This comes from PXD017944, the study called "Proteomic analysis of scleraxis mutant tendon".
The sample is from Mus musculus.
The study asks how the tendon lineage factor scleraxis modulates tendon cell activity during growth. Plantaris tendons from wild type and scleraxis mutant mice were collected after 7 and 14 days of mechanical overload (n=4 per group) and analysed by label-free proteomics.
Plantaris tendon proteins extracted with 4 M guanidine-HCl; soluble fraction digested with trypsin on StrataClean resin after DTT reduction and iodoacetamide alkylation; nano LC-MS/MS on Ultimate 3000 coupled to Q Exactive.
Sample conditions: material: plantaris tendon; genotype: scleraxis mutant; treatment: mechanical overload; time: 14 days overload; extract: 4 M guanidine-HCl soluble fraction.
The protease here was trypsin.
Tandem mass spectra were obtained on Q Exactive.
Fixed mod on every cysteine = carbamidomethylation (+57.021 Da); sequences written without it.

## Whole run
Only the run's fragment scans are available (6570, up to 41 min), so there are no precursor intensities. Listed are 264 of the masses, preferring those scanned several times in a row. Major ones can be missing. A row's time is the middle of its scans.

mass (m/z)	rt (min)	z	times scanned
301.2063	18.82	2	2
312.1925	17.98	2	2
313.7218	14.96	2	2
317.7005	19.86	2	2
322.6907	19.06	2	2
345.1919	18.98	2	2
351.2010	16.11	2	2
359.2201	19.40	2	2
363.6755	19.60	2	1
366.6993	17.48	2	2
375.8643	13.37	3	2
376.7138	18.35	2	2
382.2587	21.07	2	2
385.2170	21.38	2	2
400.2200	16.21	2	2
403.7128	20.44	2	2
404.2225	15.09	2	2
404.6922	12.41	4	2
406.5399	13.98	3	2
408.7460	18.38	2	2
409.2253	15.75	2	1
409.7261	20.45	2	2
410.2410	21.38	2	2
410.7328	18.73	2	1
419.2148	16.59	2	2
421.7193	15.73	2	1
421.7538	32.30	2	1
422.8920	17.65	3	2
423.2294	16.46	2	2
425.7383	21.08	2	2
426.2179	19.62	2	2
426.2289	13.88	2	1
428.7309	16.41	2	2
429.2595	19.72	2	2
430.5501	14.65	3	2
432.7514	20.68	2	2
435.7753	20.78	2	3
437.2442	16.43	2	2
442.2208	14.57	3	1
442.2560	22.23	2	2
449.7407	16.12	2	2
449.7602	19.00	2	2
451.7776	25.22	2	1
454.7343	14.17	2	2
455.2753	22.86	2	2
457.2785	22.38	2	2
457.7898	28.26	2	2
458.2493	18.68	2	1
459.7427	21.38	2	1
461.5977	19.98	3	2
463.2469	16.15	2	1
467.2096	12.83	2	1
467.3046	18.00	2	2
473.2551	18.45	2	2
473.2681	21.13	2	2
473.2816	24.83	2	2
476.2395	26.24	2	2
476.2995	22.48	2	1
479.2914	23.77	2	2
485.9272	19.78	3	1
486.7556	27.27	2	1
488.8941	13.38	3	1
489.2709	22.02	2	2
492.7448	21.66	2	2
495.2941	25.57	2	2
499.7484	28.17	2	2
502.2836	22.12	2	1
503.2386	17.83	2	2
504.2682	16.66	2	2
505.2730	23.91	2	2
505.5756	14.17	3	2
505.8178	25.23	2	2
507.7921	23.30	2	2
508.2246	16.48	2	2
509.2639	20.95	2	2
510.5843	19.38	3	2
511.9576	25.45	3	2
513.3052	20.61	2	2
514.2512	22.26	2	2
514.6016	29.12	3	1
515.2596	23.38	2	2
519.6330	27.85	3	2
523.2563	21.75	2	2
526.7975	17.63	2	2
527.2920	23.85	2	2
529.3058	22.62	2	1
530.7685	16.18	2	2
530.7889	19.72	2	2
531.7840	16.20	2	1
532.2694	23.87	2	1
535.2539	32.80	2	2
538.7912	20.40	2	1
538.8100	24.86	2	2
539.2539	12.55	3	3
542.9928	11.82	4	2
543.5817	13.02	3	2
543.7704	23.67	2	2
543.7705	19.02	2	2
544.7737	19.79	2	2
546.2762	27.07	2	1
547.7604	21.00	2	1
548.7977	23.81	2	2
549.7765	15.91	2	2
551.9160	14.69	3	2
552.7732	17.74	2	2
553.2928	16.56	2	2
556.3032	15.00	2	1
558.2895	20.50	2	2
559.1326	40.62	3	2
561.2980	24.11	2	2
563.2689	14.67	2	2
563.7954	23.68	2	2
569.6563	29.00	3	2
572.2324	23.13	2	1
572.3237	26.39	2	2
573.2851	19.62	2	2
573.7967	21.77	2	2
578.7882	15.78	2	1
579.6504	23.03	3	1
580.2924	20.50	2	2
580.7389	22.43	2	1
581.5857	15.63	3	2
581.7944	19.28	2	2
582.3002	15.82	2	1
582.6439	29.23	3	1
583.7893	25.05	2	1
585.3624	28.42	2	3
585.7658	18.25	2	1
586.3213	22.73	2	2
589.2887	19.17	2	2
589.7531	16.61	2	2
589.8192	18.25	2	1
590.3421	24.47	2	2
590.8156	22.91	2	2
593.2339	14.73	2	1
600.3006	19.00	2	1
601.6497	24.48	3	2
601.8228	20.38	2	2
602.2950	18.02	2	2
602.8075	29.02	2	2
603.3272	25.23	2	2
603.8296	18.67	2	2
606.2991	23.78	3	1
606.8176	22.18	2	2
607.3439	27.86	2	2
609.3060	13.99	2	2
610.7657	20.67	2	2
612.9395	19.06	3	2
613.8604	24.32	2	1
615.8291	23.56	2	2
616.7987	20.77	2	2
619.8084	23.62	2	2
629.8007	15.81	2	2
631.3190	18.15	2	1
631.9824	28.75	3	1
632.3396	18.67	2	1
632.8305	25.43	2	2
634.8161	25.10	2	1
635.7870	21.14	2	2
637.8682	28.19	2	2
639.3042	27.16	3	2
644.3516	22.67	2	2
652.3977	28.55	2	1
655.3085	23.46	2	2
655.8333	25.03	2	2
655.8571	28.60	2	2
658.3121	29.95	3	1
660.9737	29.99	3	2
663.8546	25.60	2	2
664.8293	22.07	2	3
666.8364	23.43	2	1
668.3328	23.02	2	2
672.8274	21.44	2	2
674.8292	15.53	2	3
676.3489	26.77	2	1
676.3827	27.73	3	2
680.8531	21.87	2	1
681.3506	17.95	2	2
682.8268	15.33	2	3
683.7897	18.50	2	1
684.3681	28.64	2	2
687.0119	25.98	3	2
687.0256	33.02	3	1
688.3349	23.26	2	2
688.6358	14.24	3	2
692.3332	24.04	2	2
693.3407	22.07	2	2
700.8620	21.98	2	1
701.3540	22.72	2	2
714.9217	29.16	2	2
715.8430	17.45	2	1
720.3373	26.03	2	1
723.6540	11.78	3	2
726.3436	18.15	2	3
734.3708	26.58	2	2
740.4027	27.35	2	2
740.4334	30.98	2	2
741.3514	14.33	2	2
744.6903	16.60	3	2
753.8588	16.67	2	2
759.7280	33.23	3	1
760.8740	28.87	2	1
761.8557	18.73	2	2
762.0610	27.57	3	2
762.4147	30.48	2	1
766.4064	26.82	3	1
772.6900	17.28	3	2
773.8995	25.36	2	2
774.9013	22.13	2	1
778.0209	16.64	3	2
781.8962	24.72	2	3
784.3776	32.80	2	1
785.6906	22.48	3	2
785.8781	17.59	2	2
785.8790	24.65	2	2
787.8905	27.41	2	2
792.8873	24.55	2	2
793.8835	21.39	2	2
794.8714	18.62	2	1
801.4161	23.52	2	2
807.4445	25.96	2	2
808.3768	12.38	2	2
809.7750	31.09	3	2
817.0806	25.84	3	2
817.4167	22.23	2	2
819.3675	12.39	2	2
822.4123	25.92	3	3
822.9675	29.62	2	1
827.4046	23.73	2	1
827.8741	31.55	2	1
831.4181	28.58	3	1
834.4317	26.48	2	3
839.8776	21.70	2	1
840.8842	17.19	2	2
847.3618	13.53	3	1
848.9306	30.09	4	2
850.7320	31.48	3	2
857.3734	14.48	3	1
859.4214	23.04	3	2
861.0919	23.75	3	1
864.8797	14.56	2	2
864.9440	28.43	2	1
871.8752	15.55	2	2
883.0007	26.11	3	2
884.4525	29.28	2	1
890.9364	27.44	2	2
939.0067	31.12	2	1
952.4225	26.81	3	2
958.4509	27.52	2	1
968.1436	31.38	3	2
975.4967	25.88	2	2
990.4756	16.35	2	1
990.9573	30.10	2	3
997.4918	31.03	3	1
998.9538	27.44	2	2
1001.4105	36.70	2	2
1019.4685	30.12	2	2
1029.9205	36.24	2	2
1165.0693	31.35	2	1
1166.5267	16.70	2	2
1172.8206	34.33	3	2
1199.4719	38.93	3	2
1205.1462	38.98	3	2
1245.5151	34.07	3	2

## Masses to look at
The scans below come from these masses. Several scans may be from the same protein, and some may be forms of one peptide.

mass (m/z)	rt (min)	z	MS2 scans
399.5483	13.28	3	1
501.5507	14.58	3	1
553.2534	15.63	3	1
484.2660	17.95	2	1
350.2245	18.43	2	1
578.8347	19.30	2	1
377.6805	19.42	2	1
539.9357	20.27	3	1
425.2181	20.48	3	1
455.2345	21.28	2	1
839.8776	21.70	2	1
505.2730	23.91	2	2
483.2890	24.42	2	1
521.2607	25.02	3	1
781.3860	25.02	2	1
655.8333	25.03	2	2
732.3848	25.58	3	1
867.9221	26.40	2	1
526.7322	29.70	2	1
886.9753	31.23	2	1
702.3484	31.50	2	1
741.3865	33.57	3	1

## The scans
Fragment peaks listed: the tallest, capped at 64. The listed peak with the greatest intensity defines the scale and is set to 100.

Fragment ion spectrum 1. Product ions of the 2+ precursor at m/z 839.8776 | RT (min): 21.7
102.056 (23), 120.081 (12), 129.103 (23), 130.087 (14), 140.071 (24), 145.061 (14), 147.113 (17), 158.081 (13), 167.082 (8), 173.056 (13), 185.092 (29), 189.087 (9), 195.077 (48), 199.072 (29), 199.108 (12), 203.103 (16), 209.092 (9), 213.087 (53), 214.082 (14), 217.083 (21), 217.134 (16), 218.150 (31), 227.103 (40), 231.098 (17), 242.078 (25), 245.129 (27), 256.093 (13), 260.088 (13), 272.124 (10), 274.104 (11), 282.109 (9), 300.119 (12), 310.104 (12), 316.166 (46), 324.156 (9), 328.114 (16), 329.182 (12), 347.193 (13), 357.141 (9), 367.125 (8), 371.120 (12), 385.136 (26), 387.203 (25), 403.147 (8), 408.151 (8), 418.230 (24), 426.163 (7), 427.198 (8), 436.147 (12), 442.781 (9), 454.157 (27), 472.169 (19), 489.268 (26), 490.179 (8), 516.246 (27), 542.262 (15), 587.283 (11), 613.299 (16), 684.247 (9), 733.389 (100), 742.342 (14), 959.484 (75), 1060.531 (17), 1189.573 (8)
Likeliest peptide: ETDGSETPEPFAAEAK
Assignment confidence: 0.99
Runners-up: none
Assignments: 102.056 a1, 120.081 imm(F), 129.103 y1-H2O, 130.087 y1-NH3, 145.061 GS internal, 147.113 y1, 173.056 DG internal, 189.087 TD-CO internal, 199.072 TD-H2O internal, 199.108 TP internal, 203.103 a2, 209.092 PE-H2O internal, 213.087 b2-H2O, 217.083 TD internal, 217.134 PF-CO internal, 218.150 y2, 227.103 PE internal, 231.098 b2, 242.078 DGS-H2O internal, 245.129 PF internal, 256.093 TDG-H2O internal, 260.088 DGS internal, 272.124 AAE internal, 274.104 TDG internal, 316.166 PFA internal, 324.156 PEP internal, 328.114 b3-H2O, 329.182 y3-H2O, 347.193 y3, 385.136 b4-H2O, 387.203 PFAA internal, 403.147 b4, 418.230 y4, 472.169 b5-H2O, 489.268 y5, 490.179 b5, 516.246 PFAAE internal, 542.262 PEPFA internal, 587.283 PFAAEA internal, 613.299 PEPFAA internal, 733.389 y7, 959.484 y9, 1060.531 y10, 1189.573 y11

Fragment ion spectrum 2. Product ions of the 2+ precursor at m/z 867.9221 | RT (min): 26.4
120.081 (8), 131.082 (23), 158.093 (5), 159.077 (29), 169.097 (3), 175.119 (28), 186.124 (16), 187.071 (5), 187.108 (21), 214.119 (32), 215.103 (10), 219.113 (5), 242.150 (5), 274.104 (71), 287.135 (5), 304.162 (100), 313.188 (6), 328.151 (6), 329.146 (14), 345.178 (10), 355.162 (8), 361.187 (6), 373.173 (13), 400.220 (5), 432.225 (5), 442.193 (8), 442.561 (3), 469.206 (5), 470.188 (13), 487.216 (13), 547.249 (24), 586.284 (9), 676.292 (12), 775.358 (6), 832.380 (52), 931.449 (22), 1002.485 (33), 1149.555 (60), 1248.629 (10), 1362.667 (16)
Likeliest peptide: SADVNVFAVGVEGADER
Assignment confidence: 0.99
Runners-up: none
Assignments: 120.081 imm(F), 131.082 a2, 158.093 y1-NH3, 159.077 b2, 175.119 y1, 186.124 VN-CO internal, 187.071 AD internal, 187.108 DV-CO internal, 214.119 VN internal, 215.103 DV internal, 219.113 FA internal, 274.104 b3, 287.135 y2-NH3, 304.162 y2, 313.188 VNV internal, 329.146 DVN internal, 345.178 a4, 355.162 b4-H2O, 361.187 NVF internal, 373.173 b4, 432.225 NVFA internal, 469.206 b5-H2O, 470.188 b5-NH3, 487.216 b5, 547.249 y5, 586.284 b6, 676.292 y6, 775.358 y7, 832.380 y8, 931.449 y9, 1002.485 y10, 1149.555 y11, 1248.629 y12, 1362.667 y13

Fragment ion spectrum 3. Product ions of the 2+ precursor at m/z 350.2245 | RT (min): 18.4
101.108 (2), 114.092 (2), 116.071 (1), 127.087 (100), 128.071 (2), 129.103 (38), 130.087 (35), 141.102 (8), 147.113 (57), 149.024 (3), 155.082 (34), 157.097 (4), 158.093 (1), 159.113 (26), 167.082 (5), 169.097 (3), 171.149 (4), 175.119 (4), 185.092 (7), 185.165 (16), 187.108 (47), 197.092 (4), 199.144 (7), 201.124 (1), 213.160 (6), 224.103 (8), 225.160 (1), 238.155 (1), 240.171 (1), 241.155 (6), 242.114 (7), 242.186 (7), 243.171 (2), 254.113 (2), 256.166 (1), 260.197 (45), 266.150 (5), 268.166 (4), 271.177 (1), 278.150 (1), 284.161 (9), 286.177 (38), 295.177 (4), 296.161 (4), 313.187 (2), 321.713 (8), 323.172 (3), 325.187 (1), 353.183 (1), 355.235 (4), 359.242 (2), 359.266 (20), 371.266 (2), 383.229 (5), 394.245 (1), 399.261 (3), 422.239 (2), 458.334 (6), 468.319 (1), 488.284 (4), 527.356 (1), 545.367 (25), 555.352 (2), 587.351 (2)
Likeliest peptide: GPSVVLK
Assignment confidence: 0.99
Runners-up: none
Assignments: 101.108 imm(K), 127.087 a2, 129.103 y1-H2O, 130.087 y1-NH3, 147.113 y1, 155.082 b2, 157.097 PS-CO internal, 159.113 SV-CO internal, 167.082 PS-H2O internal, 169.097 SV-H2O internal, 171.149 VV-CO internal, 185.092 PS internal, 185.165 VL-CO internal, 187.108 SV internal, 199.144 VV internal, 213.160 VL internal, 224.103 b3-H2O, 242.114 b3, 242.186 y2-H2O, 243.171 y2-NH3, 260.197 y2, 266.150 PSV-H2O internal, 268.166 SVV-H2O internal, 284.161 PSV internal, 286.177 SVV internal, 321.713 y6^2+, 323.172 b4-H2O, 359.266 y3, 383.229 PSVV internal, 399.261 SVVL internal, 422.239 b5-H2O, 458.334 y4, 527.356 y5-H2O, 545.367 y5

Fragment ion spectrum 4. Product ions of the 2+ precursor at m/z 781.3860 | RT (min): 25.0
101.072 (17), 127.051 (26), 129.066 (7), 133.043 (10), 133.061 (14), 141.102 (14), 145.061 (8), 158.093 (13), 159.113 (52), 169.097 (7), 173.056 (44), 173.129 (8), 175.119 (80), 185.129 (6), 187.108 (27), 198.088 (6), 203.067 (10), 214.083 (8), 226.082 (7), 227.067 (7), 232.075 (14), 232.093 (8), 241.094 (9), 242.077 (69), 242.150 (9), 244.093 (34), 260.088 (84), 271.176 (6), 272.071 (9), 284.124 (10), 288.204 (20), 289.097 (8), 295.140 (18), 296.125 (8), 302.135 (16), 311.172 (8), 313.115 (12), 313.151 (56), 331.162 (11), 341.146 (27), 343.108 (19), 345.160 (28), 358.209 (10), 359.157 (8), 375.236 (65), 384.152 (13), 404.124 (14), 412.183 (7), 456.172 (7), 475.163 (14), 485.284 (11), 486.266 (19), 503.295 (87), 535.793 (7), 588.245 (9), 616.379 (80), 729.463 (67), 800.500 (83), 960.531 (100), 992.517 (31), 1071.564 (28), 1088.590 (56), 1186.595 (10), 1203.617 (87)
Likeliest peptide: GDSVDQCALIQSIR
Assignment confidence: 0.99
Runners-up: none
Assignments: 101.072 imm(Q), 133.043 imm(C(cam)), 145.061 a2, 158.093 y1-NH3, 159.113 SV-CO internal, 169.097 SV-H2O internal, 173.056 b2, 175.119 y1, 185.129 AL internal, 187.108 SV internal, 203.067 DS internal, 232.075 CA internal, 232.093 a3, 242.077 b3-H2O, 242.150 IQ internal, 244.093 DQ internal, 260.088 b3, 271.176 y2-NH3, 284.124 DSV-H2O internal, 288.204 y2, 289.097 QC internal, 302.135 DSV internal, 331.162 a4, 341.146 b4-H2O, 345.160 CAL internal, 358.209 y3-NH3, 359.157 b4, 375.236 y3, 404.124 DQC internal, 456.172 b5-H2O, 475.163 DQCA internal, 485.284 y4-H2O, 486.266 y4-NH3, 503.295 y4, 535.793 y9-H2O^2+, 616.379 y5, 729.463 y6, 800.500 y7, 960.531 y8, 1071.564 y9-NH3, 1088.590 y9, 1186.595 y10-NH3, 1203.617 y10

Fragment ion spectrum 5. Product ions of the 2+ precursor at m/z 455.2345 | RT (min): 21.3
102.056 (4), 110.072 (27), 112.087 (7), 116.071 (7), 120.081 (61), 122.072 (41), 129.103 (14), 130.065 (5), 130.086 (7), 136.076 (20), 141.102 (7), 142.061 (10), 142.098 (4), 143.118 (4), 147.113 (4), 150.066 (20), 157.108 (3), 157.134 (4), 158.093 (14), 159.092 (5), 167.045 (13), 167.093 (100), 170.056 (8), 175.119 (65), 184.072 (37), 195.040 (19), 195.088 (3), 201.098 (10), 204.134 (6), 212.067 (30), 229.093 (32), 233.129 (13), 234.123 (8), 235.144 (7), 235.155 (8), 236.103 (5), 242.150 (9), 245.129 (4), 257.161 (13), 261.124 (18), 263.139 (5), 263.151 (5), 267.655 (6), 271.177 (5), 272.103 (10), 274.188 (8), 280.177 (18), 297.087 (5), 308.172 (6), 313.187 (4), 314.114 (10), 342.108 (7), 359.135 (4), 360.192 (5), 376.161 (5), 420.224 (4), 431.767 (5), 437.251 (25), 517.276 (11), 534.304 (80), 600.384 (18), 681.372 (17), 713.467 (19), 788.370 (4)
Likeliest peptide: NNFPYVR
Assignment confidence: 0.99
Runners-up: none
Assignments: 112.087 imm(R-NH3), 120.081 imm(F), 136.076 imm(Y), 157.108 y1-H2O, 158.093 y1-NH3, 175.119 y1, 201.098 a2, 212.067 b2-NH3, 229.093 b2, 233.129 PY-CO internal, 235.144 YV-CO internal, 245.129 FP internal, 257.161 y2-NH3, 261.124 PY internal, 263.139 YV internal, 267.655 y4^2+, 274.188 y2, 359.135 b3-NH3, 360.192 PYV internal, 376.161 b3, 420.224 y3-NH3, 437.251 y3, 517.276 y4-NH3, 534.304 y4, 681.372 y5

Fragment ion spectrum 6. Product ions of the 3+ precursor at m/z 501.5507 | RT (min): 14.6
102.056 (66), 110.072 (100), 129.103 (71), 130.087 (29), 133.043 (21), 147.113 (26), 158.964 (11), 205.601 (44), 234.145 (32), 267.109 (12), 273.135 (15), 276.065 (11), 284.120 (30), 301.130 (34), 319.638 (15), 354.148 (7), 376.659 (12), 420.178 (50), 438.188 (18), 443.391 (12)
Likeliest peptide: HYHEANEDCISK
Assignment confidence: 0.99
Runners-up: none
Assignments: 102.056 imm(E), 110.072 imm(H), 129.103 y1-H2O, 130.087 y1-NH3, 133.043 imm(C(cam)), 147.113 y1, 234.145 y2, 267.109 HE internal, 273.135 a2, 276.065 DC internal, 284.120 b4^2+, 301.130 b2, 319.638 b5^2+, 376.659 b6^2+, 420.178 b3-H2O, 438.188 b3

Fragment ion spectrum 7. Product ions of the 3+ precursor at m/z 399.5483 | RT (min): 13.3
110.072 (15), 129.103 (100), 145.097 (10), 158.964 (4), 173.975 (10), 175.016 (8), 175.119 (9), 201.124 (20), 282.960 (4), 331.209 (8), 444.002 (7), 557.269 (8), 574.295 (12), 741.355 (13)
Likeliest peptide: KKFMMDQLR
Assignment confidence: 0.90
Runners-up: none
Assignments: 129.103 b2^2+, 175.119 y1

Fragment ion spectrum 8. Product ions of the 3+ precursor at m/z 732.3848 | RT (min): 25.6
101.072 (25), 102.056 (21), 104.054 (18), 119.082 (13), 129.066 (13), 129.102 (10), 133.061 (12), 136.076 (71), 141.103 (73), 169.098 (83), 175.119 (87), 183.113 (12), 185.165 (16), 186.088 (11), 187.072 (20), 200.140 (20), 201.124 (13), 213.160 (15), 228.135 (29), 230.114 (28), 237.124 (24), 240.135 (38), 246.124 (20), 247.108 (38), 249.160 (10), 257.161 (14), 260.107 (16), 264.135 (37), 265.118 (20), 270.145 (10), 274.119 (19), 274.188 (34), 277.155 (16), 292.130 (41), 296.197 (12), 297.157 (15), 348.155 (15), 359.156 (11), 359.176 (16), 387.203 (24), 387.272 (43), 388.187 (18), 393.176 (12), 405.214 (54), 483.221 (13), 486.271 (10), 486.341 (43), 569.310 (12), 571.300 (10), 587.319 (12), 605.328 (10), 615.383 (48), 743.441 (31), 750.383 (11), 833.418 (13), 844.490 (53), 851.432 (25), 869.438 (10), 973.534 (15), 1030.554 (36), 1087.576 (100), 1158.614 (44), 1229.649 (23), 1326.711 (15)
Likeliest peptide: QYLVTYTPAAGGETQEVLVR
Assignment confidence: 0.75
Runners-up: none
Assignments: 101.072 a1, 102.056 imm(E), 129.066 AG internal, 136.076 imm(Y), 141.103 PA-CO internal, 169.098 PA internal, 175.119 y1, 183.113 VT-H2O internal, 185.165 LV-CO internal, 186.088 AGG internal, 187.072 GE internal, 201.124 VT internal, 213.160 LV internal, 230.114 TQ internal, 237.124 TY-CO internal, 240.135 PAA internal, 247.108 TY-H2O internal, 249.160 YL-CO internal, 257.161 y2-NH3, 264.135 a2, 265.118 TY internal, 270.145 TPA internal, 274.119 b2-H2O, 274.188 y2, 277.155 YL internal, 292.130 b2, 297.157 PAAG internal, 359.156 ETQ internal, 387.203 b3-H2O, 387.272 y3, 388.187 b3-NH3, 405.214 b3, 483.221 PAAGGE internal, 486.271 b4-H2O, 486.341 y4, 571.300 y11-NH3^2+, 587.319 b5-H2O, 605.328 b5, 615.383 y5, 743.441 y6, 750.383 b6-H2O, 844.490 y7, 851.432 b7-H2O, 869.438 b7, 973.534 y8, 1030.554 y9, 1087.576 y10, 1158.614 y11, 1229.649 y12, 1326.711 y13

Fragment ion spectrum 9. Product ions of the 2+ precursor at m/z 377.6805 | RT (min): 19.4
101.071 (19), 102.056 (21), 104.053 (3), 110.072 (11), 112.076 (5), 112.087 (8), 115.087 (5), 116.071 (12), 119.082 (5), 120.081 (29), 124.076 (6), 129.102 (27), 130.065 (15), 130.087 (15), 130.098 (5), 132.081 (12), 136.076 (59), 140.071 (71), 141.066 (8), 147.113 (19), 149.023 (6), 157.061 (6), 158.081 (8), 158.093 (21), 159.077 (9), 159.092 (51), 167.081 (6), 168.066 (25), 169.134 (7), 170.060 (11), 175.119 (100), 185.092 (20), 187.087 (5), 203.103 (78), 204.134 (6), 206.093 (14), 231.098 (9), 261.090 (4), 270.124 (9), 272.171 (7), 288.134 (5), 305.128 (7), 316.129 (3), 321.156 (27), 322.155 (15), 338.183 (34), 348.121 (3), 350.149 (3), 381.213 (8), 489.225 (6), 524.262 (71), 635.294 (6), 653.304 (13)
Likeliest peptide: unassigned

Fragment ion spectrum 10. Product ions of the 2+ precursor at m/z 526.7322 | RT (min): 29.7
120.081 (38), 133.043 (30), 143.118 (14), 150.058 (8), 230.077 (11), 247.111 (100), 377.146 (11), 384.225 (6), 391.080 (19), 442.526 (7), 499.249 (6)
Likeliest peptide: VGINDFCPM
Assignment confidence: 0.99
Runners-up: none
Assignments: 120.081 imm(F), 133.043 imm(C(cam)), 150.058 y1, 230.077 ND internal, 247.111 y2, 377.146 NDF internal, 384.225 b4, 499.249 b5

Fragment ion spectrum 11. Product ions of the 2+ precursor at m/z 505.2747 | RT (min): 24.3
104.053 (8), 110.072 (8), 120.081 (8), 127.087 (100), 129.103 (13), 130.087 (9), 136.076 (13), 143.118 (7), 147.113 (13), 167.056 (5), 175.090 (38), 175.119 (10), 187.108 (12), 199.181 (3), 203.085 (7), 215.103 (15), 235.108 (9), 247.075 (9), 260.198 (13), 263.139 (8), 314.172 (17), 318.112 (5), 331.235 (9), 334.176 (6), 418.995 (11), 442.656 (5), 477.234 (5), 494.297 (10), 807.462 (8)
Likeliest peptide: no peptide assigned

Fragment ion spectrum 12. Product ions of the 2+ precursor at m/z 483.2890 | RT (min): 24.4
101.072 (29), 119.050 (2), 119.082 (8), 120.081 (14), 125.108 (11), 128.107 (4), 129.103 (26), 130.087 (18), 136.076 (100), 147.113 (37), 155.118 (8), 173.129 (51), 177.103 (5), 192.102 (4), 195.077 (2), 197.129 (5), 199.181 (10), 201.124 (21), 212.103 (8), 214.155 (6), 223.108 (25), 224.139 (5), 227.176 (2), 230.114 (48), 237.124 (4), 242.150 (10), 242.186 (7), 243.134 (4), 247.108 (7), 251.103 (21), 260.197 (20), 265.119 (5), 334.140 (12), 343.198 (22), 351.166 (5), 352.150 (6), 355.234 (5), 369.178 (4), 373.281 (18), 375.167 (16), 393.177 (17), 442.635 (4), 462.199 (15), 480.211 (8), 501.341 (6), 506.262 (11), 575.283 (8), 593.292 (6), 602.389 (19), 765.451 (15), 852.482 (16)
Likeliest peptide: LSYTQLLK
Assignment confidence: 0.99
Runners-up: none
Assignments: 101.072 imm(Q), 129.103 y1-H2O, 130.087 y1-NH3, 136.076 imm(Y), 147.113 y1, 173.129 a2, 199.181 LL-CO internal, 201.124 b2, 212.103 TQ-H2O internal, 214.155 QL-CO internal, 223.108 SY-CO internal, 227.176 LL internal, 230.114 TQ internal, 237.124 YT-CO internal, 242.150 QL internal, 242.186 y2-H2O, 247.108 YT-H2O internal, 251.103 SY internal, 260.197 y2, 265.119 YT internal, 334.140 SYT-H2O internal, 343.198 TQL internal, 352.150 SYT internal, 355.234 QLL internal, 373.281 y3, 375.167 YTQ-H2O internal, 393.177 YTQ internal, 480.211 SYTQ internal, 501.341 y4, 506.262 YTQL internal, 575.283 b5-H2O, 593.292 b5, 602.389 y5, 765.451 y6, 852.482 y7

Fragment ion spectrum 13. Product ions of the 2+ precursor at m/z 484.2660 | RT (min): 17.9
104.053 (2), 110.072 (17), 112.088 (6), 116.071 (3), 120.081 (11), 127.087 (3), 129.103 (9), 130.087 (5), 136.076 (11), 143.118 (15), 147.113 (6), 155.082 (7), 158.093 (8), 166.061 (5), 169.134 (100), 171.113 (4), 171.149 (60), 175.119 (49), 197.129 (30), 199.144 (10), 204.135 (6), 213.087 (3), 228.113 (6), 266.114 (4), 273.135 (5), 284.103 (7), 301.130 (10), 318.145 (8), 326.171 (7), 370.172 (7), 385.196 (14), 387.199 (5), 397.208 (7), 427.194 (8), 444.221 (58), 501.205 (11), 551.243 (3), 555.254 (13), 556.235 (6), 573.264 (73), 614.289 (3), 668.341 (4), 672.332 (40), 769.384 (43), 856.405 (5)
Likeliest peptide: VVPVEGPDR
Assignment confidence: 0.99
Runners-up: none
Assignments: 112.088 imm(R-NH3), 127.087 GP-CO internal, 155.082 GP internal, 158.093 y1-NH3, 169.134 VP-CO internal, 171.149 a2, 175.119 y1, 197.129 VP internal, 199.144 b2, 213.087 PD internal, 326.171 PVE internal, 370.172 y3-NH3, 385.196 y7^2+, 387.199 y3, 427.194 y4-NH3, 444.221 y4, 555.254 y5-H2O, 556.235 y5-NH3, 573.264 y5, 672.332 y6, 769.384 y7

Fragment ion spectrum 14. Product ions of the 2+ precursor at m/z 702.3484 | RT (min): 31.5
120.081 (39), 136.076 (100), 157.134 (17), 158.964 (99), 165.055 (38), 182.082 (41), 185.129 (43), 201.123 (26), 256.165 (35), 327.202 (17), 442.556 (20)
Likeliest peptide: LAAAVSNFGYDLY
Assignment confidence: 0.85
Runners-up: none
Assignments: 120.081 imm(F), 136.076 imm(Y), 157.134 a2, 182.082 y1, 185.129 b2, 256.165 b3, 327.202 b4

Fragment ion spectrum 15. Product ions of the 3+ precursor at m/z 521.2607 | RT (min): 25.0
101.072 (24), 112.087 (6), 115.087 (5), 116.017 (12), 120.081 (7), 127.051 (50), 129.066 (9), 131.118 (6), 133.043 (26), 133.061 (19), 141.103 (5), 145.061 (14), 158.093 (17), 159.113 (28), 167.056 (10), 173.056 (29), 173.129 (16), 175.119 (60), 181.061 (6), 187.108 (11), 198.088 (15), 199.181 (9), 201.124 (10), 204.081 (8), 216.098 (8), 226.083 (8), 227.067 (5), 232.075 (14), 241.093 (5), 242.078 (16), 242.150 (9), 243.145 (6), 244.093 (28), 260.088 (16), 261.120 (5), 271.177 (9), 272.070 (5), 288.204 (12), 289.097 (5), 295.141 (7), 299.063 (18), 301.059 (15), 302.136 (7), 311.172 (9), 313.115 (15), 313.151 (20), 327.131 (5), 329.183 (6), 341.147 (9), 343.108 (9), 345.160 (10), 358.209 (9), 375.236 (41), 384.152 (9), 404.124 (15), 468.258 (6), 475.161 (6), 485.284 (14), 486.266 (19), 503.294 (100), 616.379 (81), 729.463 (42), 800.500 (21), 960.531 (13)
Same neutral mass as scan 4, in a different charge state and at about the same time. Shared peaks include scan 4's y1, y2, y3, y4, y5, y6, y7 and y8.
Likeliest peptide: GDSVDQCALIQSIR
Assignment confidence: 0.99
Runners-up: none
Assignments: 101.072 imm(Q), 112.087 imm(R-NH3), 133.043 imm(C(cam)), 145.061 a2, 158.093 y1-NH3, 159.113 SV-CO internal, 173.056 b2, 173.129 SI-CO internal, 175.119 y1, 187.108 SV internal, 198.088 QS-H2O internal, 201.124 SI internal, 204.081 CA-CO internal, 216.098 QS internal, 232.075 CA internal, 242.078 b3-H2O, 242.150 IQ internal, 243.145 y4-H2O^2+, 244.093 DQ internal, 260.088 b3, 271.177 y2-NH3, 288.204 y2, 289.097 QC internal, 302.136 DSV internal, 311.172 IQS-H2O internal, 329.183 IQS internal, 341.147 b4-H2O, 345.160 CAL internal, 358.209 y3-NH3, 375.236 y3, 404.124 DQC internal, 475.161 DQCA internal, 485.284 y4-H2O, 486.266 y4-NH3, 503.294 y4, 616.379 y5, 729.463 y6, 800.500 y7, 960.531 y8

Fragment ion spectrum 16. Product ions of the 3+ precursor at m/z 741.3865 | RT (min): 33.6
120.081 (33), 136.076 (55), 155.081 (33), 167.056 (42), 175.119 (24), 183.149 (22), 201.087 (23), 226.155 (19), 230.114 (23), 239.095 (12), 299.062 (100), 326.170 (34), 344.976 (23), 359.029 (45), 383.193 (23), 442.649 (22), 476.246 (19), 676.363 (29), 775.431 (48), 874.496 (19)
Likeliest peptide: TQLTDLMPGVEYVVTVTAER
Assignment confidence: 0.90
Runners-up: none
Assignments: 136.076 imm(Y), 175.119 y1, 230.114 b2, 326.170 b3-NH3, 383.193 PGVE internal, 476.246 y4, 676.363 y6, 775.431 y7, 874.496 y8

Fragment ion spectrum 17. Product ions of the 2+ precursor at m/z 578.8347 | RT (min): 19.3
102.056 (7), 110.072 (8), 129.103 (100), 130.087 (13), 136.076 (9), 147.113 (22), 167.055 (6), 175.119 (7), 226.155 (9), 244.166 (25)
Likeliest peptide: KELVLESNPK
Assignment confidence: 0.60
Runners-up: none
Assignments: 102.056 imm(E), 129.103 y1-H2O, 130.087 y1-NH3, 147.113 y1, 226.155 y2-H2O, 244.166 y2

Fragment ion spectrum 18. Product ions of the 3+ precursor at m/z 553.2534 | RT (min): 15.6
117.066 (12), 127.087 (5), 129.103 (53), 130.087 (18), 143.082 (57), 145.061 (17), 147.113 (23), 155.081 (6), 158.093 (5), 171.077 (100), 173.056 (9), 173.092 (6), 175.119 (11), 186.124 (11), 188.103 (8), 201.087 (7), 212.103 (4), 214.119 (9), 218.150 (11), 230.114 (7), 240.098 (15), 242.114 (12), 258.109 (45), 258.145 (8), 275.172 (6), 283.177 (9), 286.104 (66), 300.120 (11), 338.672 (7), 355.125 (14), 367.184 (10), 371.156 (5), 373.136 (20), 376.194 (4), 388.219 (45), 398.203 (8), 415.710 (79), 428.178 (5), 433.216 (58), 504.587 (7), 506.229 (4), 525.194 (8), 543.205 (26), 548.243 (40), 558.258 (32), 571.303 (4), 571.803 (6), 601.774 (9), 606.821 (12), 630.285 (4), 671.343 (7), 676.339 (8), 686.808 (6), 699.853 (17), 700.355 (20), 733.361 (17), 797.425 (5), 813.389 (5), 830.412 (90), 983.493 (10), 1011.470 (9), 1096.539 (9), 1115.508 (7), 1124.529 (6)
Likeliest peptide: DGIP[Oxidation]GSP[Oxidation]GDPGKDGGSGR
Assignment confidence: 0.75
Runners-up: none
Assignments: 145.061 a2, 158.093 y1-NH3, 173.056 b2, 175.119 y1, 240.098 P[Oxidation]GS-H2O internal, 258.109 P[Oxidation]GS internal, 258.145 a3, 283.177 PGK internal, 286.104 P[Oxidation]GD internal, 338.672 y7^2+, 367.184 y8^2+, 371.156 P[Oxidation]GSP[Oxidation] internal, 373.136 SP[Oxidation]GD internal, 376.194 y4, 398.203 DPGK internal, 415.710 y9^2+, 428.178 P[Oxidation]GSP[Oxidation]G internal, 433.216 y5, 543.205 P[Oxidation]GSP[Oxidation]GD internal, 548.243 y6, 558.258 y12^2+, 601.774 y13^2+, 630.285 y14^2+, 676.339 y7, 686.808 y15^2+, 733.361 y8, 813.389 y9-NH3, 830.412 y9, 1115.508 y12

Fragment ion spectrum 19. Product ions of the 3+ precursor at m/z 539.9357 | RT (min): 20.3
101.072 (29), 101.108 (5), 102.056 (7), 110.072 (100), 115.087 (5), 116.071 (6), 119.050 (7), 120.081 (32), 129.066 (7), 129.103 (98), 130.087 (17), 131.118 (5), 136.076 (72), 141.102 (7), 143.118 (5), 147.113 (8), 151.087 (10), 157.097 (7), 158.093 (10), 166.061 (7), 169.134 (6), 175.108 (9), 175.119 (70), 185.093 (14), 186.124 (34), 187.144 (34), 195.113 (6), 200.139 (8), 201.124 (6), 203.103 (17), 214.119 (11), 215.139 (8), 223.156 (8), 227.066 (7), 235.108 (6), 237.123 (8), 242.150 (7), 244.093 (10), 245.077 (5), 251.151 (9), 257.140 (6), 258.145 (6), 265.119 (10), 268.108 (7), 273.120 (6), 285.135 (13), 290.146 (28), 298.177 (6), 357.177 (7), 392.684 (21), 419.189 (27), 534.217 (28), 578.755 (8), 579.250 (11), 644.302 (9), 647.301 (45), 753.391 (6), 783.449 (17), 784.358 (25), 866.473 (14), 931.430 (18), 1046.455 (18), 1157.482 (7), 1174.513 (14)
Likeliest peptide: KTTLQDFHLDEDR
Assignment confidence: 0.99
Runners-up: none
Assignments: 101.072 imm(Q), 101.108 a1, 102.056 imm(E), 110.072 imm(H), 120.081 imm(F), 157.097 b3-H2O^2+, 158.093 y1-NH3, 175.108 TT-CO internal, 175.119 y1, 185.093 TT-H2O internal, 187.144 TL-CO internal, 203.103 TT internal, 215.139 TL internal, 223.156 HL-CO internal, 227.066 DE-H2O internal, 242.150 LQ internal, 244.093 QD internal, 245.077 DE internal, 251.151 HL internal, 257.140 FH-CO internal, 273.120 y2-NH3, 285.135 FH internal, 290.146 y2, 357.177 LQD internal, 392.684 y6^2+, 419.189 y3, 534.217 y4, 578.755 y9-H2O^2+, 579.250 y9-NH3^2+, 644.302 y10^2+, 647.301 y5, 784.358 y6, 931.430 y7, 1046.455 y8, 1157.482 y9-NH3, 1174.513 y9

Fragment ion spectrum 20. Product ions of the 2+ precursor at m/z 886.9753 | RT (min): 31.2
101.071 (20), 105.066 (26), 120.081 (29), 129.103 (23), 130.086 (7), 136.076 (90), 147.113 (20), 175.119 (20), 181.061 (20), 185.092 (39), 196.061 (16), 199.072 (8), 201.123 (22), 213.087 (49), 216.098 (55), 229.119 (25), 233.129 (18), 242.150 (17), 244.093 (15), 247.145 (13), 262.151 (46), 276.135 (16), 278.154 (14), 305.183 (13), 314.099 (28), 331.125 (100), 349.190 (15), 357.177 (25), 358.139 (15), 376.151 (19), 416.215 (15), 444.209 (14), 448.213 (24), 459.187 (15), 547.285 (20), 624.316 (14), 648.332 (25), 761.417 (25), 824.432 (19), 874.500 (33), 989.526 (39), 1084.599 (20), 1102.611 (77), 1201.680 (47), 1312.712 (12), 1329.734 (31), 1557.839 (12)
Likeliest peptide: GSADLQEDVVLMRALR
Assignment confidence: 0.65
Runners-up: none
Assignments: 101.071 imm(Q), 175.119 y1, 216.098 b3, 331.125 b4, 357.177 DLQ internal, 416.215 a5, 444.209 b5, 1201.680 y10, 1312.712 y11-NH3, 1329.734 y11, 1557.839 y13

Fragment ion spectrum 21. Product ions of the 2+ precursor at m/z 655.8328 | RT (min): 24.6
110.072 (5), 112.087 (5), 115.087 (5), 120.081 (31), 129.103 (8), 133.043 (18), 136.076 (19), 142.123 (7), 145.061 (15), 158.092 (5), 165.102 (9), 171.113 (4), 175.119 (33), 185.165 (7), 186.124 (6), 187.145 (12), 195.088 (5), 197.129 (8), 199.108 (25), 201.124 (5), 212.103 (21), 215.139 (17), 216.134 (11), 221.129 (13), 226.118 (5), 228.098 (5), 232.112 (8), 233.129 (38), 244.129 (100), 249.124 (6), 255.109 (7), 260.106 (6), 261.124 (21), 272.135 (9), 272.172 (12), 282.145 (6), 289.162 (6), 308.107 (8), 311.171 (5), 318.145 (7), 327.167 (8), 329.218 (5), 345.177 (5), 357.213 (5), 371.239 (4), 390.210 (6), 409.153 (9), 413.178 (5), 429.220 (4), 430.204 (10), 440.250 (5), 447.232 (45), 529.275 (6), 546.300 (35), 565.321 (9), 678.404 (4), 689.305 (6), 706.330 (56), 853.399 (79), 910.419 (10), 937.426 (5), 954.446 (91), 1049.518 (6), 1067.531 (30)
Likeliest peptide: SGVLTFCVGTNR
Assignment confidence: 0.99
Runners-up: none
Assignments: 112.087 imm(R-NH3), 120.081 imm(F), 133.043 imm(C(cam)), 145.061 b2, 158.092 y1-NH3, 175.119 y1, 187.145 LT-CO internal, 197.129 LT-H2O internal, 215.139 LT internal, 216.134 a3, 221.129 TF-CO internal, 226.118 b3-H2O, 232.112 CV-CO internal, 244.129 b3, 249.124 TF internal, 260.106 CV internal, 272.135 y2-NH3, 289.162 y2, 308.107 FC internal, 329.218 a4, 357.213 b4, 390.210 y3, 409.153 TFC internal, 429.220 y4-H2O, 430.204 y4-NH3, 440.250 b5-H2O, 447.232 y4, 529.275 y5-NH3, 546.300 y5, 689.305 y6-NH3, 706.330 y6, 853.399 y7, 937.426 y8-NH3, 954.446 y8, 1049.518 y9-H2O, 1067.531 y9

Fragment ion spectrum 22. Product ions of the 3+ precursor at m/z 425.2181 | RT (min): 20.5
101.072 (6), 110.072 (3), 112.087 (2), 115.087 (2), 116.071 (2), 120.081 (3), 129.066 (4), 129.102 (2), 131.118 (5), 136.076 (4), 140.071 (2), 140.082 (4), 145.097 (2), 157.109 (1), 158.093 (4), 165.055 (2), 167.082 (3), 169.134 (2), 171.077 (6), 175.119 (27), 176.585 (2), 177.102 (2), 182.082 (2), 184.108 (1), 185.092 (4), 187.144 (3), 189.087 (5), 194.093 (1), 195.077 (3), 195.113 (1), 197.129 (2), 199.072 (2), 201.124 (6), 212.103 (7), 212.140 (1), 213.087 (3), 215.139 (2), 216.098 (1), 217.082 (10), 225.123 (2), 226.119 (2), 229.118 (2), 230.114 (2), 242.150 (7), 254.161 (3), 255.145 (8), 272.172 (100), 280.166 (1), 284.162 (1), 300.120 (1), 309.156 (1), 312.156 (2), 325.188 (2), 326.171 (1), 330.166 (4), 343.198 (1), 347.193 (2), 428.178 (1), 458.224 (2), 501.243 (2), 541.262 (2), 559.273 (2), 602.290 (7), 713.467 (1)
Likeliest peptide: TDLQTITNDPR
Assignment confidence: 0.99
Runners-up: none
Assignments: 101.072 imm(Q), 112.087 imm(R-NH3), 157.109 y1-H2O, 158.093 y1-NH3, 175.119 y1, 185.092 DP-CO internal, 187.144 TI-CO internal, 189.087 a2, 197.129 TI-H2O internal, 199.072 b2-H2O, 201.124 DL-CO internal, 212.103 QT-H2O internal, 213.087 DP internal, 215.139 TI internal, 216.098 TN internal, 217.082 b2, 229.118 DL internal, 230.114 QT internal, 242.150 LQ internal, 254.161 y2-H2O, 255.145 y2-NH3, 272.172 y2, 312.156 b3-H2O, 325.188 LQT-H2O internal, 330.166 b3, 343.198 LQT internal, 428.178 TNDP internal, 458.224 b4, 501.243 y4, 541.262 b5-H2O, 559.273 b5, 602.290 y5

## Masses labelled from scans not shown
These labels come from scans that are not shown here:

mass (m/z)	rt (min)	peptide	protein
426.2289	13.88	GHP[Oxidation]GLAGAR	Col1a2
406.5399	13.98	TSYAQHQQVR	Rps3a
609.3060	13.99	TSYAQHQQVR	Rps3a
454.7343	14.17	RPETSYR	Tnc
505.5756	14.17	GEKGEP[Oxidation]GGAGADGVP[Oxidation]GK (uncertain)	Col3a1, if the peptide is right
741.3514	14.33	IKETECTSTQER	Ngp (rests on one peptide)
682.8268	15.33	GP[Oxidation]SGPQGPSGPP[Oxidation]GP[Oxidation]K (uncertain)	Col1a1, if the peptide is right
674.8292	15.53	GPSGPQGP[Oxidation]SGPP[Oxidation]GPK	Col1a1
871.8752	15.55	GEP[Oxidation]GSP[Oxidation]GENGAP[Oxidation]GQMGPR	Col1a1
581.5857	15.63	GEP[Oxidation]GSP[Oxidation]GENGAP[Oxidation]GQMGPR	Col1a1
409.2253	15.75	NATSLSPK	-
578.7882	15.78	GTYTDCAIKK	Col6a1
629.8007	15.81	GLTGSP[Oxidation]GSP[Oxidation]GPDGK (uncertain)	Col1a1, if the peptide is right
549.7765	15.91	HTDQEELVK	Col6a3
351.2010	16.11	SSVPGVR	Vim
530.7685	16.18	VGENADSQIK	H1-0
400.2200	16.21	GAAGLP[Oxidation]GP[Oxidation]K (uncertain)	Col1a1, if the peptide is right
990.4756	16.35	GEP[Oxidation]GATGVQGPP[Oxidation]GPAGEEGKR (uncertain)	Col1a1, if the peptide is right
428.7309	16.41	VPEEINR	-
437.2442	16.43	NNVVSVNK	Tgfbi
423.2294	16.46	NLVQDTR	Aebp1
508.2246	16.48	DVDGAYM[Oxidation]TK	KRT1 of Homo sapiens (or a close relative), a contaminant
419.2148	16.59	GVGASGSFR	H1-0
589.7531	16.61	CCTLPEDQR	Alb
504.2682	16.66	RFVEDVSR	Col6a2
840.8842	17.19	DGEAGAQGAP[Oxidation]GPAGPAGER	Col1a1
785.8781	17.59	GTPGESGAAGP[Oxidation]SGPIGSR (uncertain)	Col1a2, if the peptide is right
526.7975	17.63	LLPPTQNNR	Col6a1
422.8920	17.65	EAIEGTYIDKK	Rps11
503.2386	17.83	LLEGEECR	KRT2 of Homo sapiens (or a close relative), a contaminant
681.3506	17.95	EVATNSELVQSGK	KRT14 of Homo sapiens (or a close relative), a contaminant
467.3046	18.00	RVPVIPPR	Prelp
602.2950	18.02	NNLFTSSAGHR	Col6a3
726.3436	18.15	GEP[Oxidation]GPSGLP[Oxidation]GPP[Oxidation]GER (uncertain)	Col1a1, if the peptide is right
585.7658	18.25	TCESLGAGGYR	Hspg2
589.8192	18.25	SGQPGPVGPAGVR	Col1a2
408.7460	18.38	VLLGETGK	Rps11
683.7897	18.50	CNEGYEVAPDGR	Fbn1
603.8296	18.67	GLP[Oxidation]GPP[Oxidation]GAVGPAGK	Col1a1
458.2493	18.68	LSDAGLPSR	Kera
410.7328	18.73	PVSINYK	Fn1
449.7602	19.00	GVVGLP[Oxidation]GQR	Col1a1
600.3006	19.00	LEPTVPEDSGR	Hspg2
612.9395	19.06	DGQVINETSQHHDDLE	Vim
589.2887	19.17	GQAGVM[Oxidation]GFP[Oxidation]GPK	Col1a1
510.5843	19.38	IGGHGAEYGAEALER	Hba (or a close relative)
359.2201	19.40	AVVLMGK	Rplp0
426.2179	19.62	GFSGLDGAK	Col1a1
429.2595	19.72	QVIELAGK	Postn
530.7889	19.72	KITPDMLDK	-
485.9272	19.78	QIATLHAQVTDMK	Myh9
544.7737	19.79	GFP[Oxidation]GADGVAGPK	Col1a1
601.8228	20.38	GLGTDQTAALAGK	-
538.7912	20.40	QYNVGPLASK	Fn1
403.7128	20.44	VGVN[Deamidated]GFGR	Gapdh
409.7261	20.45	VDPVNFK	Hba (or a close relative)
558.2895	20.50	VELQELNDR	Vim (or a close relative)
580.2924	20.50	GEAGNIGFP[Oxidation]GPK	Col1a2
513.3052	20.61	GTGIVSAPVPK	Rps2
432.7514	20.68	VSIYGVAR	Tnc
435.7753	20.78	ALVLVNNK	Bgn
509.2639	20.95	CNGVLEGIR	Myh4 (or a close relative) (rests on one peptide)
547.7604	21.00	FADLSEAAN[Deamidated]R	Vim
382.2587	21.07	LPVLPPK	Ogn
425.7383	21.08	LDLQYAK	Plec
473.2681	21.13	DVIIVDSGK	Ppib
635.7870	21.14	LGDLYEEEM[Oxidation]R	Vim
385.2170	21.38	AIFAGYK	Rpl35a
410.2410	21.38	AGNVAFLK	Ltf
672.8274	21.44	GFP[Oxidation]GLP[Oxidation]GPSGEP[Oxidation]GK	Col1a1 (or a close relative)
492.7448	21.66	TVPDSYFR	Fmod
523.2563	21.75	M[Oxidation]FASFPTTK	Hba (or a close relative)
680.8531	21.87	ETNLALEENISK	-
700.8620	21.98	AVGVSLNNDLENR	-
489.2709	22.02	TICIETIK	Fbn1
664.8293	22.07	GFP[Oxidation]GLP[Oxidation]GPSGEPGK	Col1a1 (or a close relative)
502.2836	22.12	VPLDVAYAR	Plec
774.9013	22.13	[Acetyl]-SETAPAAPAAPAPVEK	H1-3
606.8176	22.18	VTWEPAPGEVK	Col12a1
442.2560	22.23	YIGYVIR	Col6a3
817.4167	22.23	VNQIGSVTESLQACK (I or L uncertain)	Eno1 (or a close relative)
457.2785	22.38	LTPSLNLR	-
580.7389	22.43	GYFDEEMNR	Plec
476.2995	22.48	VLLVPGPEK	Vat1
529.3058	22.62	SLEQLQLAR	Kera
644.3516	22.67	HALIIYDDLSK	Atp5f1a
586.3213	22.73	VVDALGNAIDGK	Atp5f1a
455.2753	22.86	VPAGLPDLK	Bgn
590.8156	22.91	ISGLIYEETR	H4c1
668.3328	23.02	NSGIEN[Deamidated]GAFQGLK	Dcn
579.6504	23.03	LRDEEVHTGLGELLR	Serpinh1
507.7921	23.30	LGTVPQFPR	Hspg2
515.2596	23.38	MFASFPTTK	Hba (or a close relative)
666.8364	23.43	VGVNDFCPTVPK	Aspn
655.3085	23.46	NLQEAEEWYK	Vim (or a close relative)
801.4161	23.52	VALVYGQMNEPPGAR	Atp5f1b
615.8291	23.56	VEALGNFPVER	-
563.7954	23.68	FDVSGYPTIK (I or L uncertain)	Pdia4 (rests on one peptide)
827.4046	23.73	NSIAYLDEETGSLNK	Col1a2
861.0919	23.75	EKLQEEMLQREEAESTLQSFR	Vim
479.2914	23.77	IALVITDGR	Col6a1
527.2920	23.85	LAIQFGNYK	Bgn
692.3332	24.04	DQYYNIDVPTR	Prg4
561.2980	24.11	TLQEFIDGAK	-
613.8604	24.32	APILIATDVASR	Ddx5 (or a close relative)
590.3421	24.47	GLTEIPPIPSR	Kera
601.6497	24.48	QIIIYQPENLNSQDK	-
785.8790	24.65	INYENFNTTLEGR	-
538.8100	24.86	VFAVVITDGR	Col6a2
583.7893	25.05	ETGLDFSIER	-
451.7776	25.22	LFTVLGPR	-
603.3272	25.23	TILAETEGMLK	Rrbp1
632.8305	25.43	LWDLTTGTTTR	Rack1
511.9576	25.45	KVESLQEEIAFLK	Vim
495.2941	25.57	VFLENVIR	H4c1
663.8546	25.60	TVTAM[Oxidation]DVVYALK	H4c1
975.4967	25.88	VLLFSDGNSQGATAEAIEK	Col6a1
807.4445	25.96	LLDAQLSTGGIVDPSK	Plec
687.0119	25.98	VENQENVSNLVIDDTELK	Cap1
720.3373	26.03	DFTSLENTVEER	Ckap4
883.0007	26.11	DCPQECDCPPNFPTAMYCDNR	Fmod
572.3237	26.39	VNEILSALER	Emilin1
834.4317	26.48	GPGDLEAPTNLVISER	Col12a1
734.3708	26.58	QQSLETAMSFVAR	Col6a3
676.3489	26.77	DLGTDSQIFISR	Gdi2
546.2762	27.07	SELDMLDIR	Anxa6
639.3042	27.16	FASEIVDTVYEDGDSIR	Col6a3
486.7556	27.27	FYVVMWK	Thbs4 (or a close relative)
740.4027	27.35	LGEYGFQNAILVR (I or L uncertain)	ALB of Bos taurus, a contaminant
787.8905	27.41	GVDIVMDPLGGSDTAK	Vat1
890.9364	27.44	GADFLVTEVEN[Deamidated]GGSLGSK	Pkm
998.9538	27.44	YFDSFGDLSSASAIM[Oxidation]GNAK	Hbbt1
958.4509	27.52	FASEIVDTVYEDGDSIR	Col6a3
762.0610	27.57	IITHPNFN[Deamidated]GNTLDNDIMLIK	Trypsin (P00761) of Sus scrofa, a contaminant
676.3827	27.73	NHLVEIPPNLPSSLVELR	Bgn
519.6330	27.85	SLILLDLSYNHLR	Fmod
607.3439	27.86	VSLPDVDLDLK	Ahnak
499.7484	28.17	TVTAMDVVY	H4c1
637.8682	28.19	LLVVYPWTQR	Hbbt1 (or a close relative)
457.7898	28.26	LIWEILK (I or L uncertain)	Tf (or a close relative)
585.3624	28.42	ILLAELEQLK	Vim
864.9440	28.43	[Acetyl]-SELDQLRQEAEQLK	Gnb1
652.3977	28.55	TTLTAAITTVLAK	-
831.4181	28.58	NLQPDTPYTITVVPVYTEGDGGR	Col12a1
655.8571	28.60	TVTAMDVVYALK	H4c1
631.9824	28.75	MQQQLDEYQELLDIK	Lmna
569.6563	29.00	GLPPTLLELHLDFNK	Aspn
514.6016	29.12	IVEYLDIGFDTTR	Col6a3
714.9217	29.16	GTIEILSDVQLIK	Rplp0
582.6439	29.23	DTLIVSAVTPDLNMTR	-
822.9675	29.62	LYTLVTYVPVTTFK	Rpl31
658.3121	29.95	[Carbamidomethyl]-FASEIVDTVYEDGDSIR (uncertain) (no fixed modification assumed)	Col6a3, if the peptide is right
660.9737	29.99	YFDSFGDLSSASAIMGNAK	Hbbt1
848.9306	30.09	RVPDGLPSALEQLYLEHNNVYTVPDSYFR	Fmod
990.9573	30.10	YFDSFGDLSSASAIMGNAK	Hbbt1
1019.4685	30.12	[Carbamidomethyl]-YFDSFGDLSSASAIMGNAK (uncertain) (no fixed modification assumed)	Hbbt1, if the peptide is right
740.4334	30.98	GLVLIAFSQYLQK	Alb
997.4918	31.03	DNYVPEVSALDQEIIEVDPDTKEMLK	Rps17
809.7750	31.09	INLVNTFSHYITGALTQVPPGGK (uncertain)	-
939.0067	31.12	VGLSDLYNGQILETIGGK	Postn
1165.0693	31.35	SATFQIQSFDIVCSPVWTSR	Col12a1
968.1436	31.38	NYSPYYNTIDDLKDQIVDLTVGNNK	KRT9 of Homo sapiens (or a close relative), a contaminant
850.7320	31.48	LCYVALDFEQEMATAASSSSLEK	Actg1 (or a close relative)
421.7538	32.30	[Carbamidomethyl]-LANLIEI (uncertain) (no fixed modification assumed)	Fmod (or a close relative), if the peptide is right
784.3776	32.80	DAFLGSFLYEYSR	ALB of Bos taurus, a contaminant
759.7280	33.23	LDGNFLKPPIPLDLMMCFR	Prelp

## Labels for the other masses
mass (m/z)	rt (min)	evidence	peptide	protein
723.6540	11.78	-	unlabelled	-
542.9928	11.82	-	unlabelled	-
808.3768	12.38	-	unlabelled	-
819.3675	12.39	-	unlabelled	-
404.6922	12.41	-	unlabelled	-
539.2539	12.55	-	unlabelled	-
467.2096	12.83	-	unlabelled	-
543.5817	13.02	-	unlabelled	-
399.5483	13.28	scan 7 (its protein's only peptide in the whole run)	KKFMMDQLR	Uncharacterized protein C5orf52 homolog (Q9CR34) (rests on one peptide)
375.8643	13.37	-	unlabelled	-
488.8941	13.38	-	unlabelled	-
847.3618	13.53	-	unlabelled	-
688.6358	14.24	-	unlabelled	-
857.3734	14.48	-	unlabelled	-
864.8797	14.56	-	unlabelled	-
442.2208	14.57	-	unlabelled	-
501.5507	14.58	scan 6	HYHEANEDCISK	Clec3a
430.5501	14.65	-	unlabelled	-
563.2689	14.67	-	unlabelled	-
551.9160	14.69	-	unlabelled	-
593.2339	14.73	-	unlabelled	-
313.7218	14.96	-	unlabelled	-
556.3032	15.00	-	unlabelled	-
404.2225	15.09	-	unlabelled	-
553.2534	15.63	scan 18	DGIP[Oxidation]GSP[Oxidation]GDPGKDGGSGR (uncertain)	Col6a3, if the peptide is right
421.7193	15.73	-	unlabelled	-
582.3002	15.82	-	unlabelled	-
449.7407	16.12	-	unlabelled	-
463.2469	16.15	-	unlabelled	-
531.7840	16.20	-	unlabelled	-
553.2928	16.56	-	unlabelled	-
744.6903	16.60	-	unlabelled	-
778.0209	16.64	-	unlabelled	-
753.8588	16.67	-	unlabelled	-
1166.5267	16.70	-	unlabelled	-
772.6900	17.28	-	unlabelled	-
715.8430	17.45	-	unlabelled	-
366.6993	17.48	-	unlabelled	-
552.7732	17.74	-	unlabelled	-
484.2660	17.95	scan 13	VVPVEGPDR	Tnxb
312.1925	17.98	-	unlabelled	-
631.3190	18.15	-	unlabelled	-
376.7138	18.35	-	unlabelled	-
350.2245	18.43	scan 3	GPSVVLK	Col6a3
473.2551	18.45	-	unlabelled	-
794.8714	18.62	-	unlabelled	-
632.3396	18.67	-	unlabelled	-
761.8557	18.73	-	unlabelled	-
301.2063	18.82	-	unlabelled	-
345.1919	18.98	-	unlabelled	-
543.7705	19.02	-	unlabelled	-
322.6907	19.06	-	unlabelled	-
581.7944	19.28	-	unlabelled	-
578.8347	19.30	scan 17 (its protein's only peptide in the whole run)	KELVLESNPK (uncertain)	Ercc4, if the peptide is right (rests on one peptide)
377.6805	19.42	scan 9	unlabelled	-
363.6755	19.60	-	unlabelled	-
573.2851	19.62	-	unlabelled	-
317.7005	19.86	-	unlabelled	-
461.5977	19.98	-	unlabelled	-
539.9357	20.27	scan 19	KTTLQDFHLDEDR	Serpinf1
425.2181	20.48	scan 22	TDLQTITNDPR	Col6a3
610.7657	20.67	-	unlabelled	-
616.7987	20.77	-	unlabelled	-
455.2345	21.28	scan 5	NNFPYVR	Col6a3
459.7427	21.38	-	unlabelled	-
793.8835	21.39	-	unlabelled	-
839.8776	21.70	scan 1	ETDGSETPEPFAAEAK	Snd1
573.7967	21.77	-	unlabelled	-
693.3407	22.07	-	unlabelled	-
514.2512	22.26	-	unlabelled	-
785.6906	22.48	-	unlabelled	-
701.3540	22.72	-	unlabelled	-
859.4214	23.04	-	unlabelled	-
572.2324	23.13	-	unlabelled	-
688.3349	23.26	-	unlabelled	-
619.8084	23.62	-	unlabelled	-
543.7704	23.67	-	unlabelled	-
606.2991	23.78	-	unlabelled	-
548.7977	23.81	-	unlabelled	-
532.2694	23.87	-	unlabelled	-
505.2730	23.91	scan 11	unlabelled	-
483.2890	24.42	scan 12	LSYTQLLK	Plec
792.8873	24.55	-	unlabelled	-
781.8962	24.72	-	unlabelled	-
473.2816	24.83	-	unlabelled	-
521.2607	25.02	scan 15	GDSVDQCALIQSIR	Col6a3
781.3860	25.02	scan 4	GDSVDQCALIQSIR	Col6a3
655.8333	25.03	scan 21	SGVLTFCVGTNR	Col6a3
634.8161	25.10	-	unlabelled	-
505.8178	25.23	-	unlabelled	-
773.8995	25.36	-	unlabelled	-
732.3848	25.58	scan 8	QYLVTYTPAAGGETQEVLVR (uncertain)	-
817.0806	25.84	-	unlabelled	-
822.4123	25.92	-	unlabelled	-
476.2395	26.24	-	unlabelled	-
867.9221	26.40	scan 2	SADVNVFAVGVEGADER	Col6a3
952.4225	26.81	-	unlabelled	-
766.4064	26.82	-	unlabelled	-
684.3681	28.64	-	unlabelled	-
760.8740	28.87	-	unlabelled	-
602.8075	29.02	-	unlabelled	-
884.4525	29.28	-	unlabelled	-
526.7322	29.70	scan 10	VGINDFCPM	Bgn
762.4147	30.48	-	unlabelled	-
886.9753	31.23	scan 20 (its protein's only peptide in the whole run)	GSADLQEDVVLMRALR (uncertain)	Dnah10, if the peptide is right (rests on one peptide)
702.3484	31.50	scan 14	LAAAVSNFGYDLY	Serpinf1
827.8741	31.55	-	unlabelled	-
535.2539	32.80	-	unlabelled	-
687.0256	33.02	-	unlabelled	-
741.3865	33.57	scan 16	TQLTDLMPGVEYVVTVTAER	Tnxb
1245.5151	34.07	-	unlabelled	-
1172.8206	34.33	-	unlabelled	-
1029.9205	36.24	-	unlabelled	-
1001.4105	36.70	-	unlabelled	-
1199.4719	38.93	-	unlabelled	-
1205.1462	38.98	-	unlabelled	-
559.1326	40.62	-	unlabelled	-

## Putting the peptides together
- Scans 2, 3, 4, 5, 15, 21 and 22: 6 peptides of Collagen alpha-3(VI) chain (Col6a3, E9PWQ3). These scans cover residues 166-182, 652-658, 768-779, 1147-1153, 1578-1588 and 2368-2381 of its 3284 residues. Scan 18 may belong here too.
- Scans 13 and 16: 2 peptides of Tenascin XB (Tnxb, A0A5F8MPH8). These scans cover residues 880-899 and 1430-1438 of its 4356 residues.
- Scans 14 and 19: 2 peptides of Pigment epithelium-derived factor (Serpinf1, P97298). These scans cover residues 53-65 and 224-236 of its 417 residues.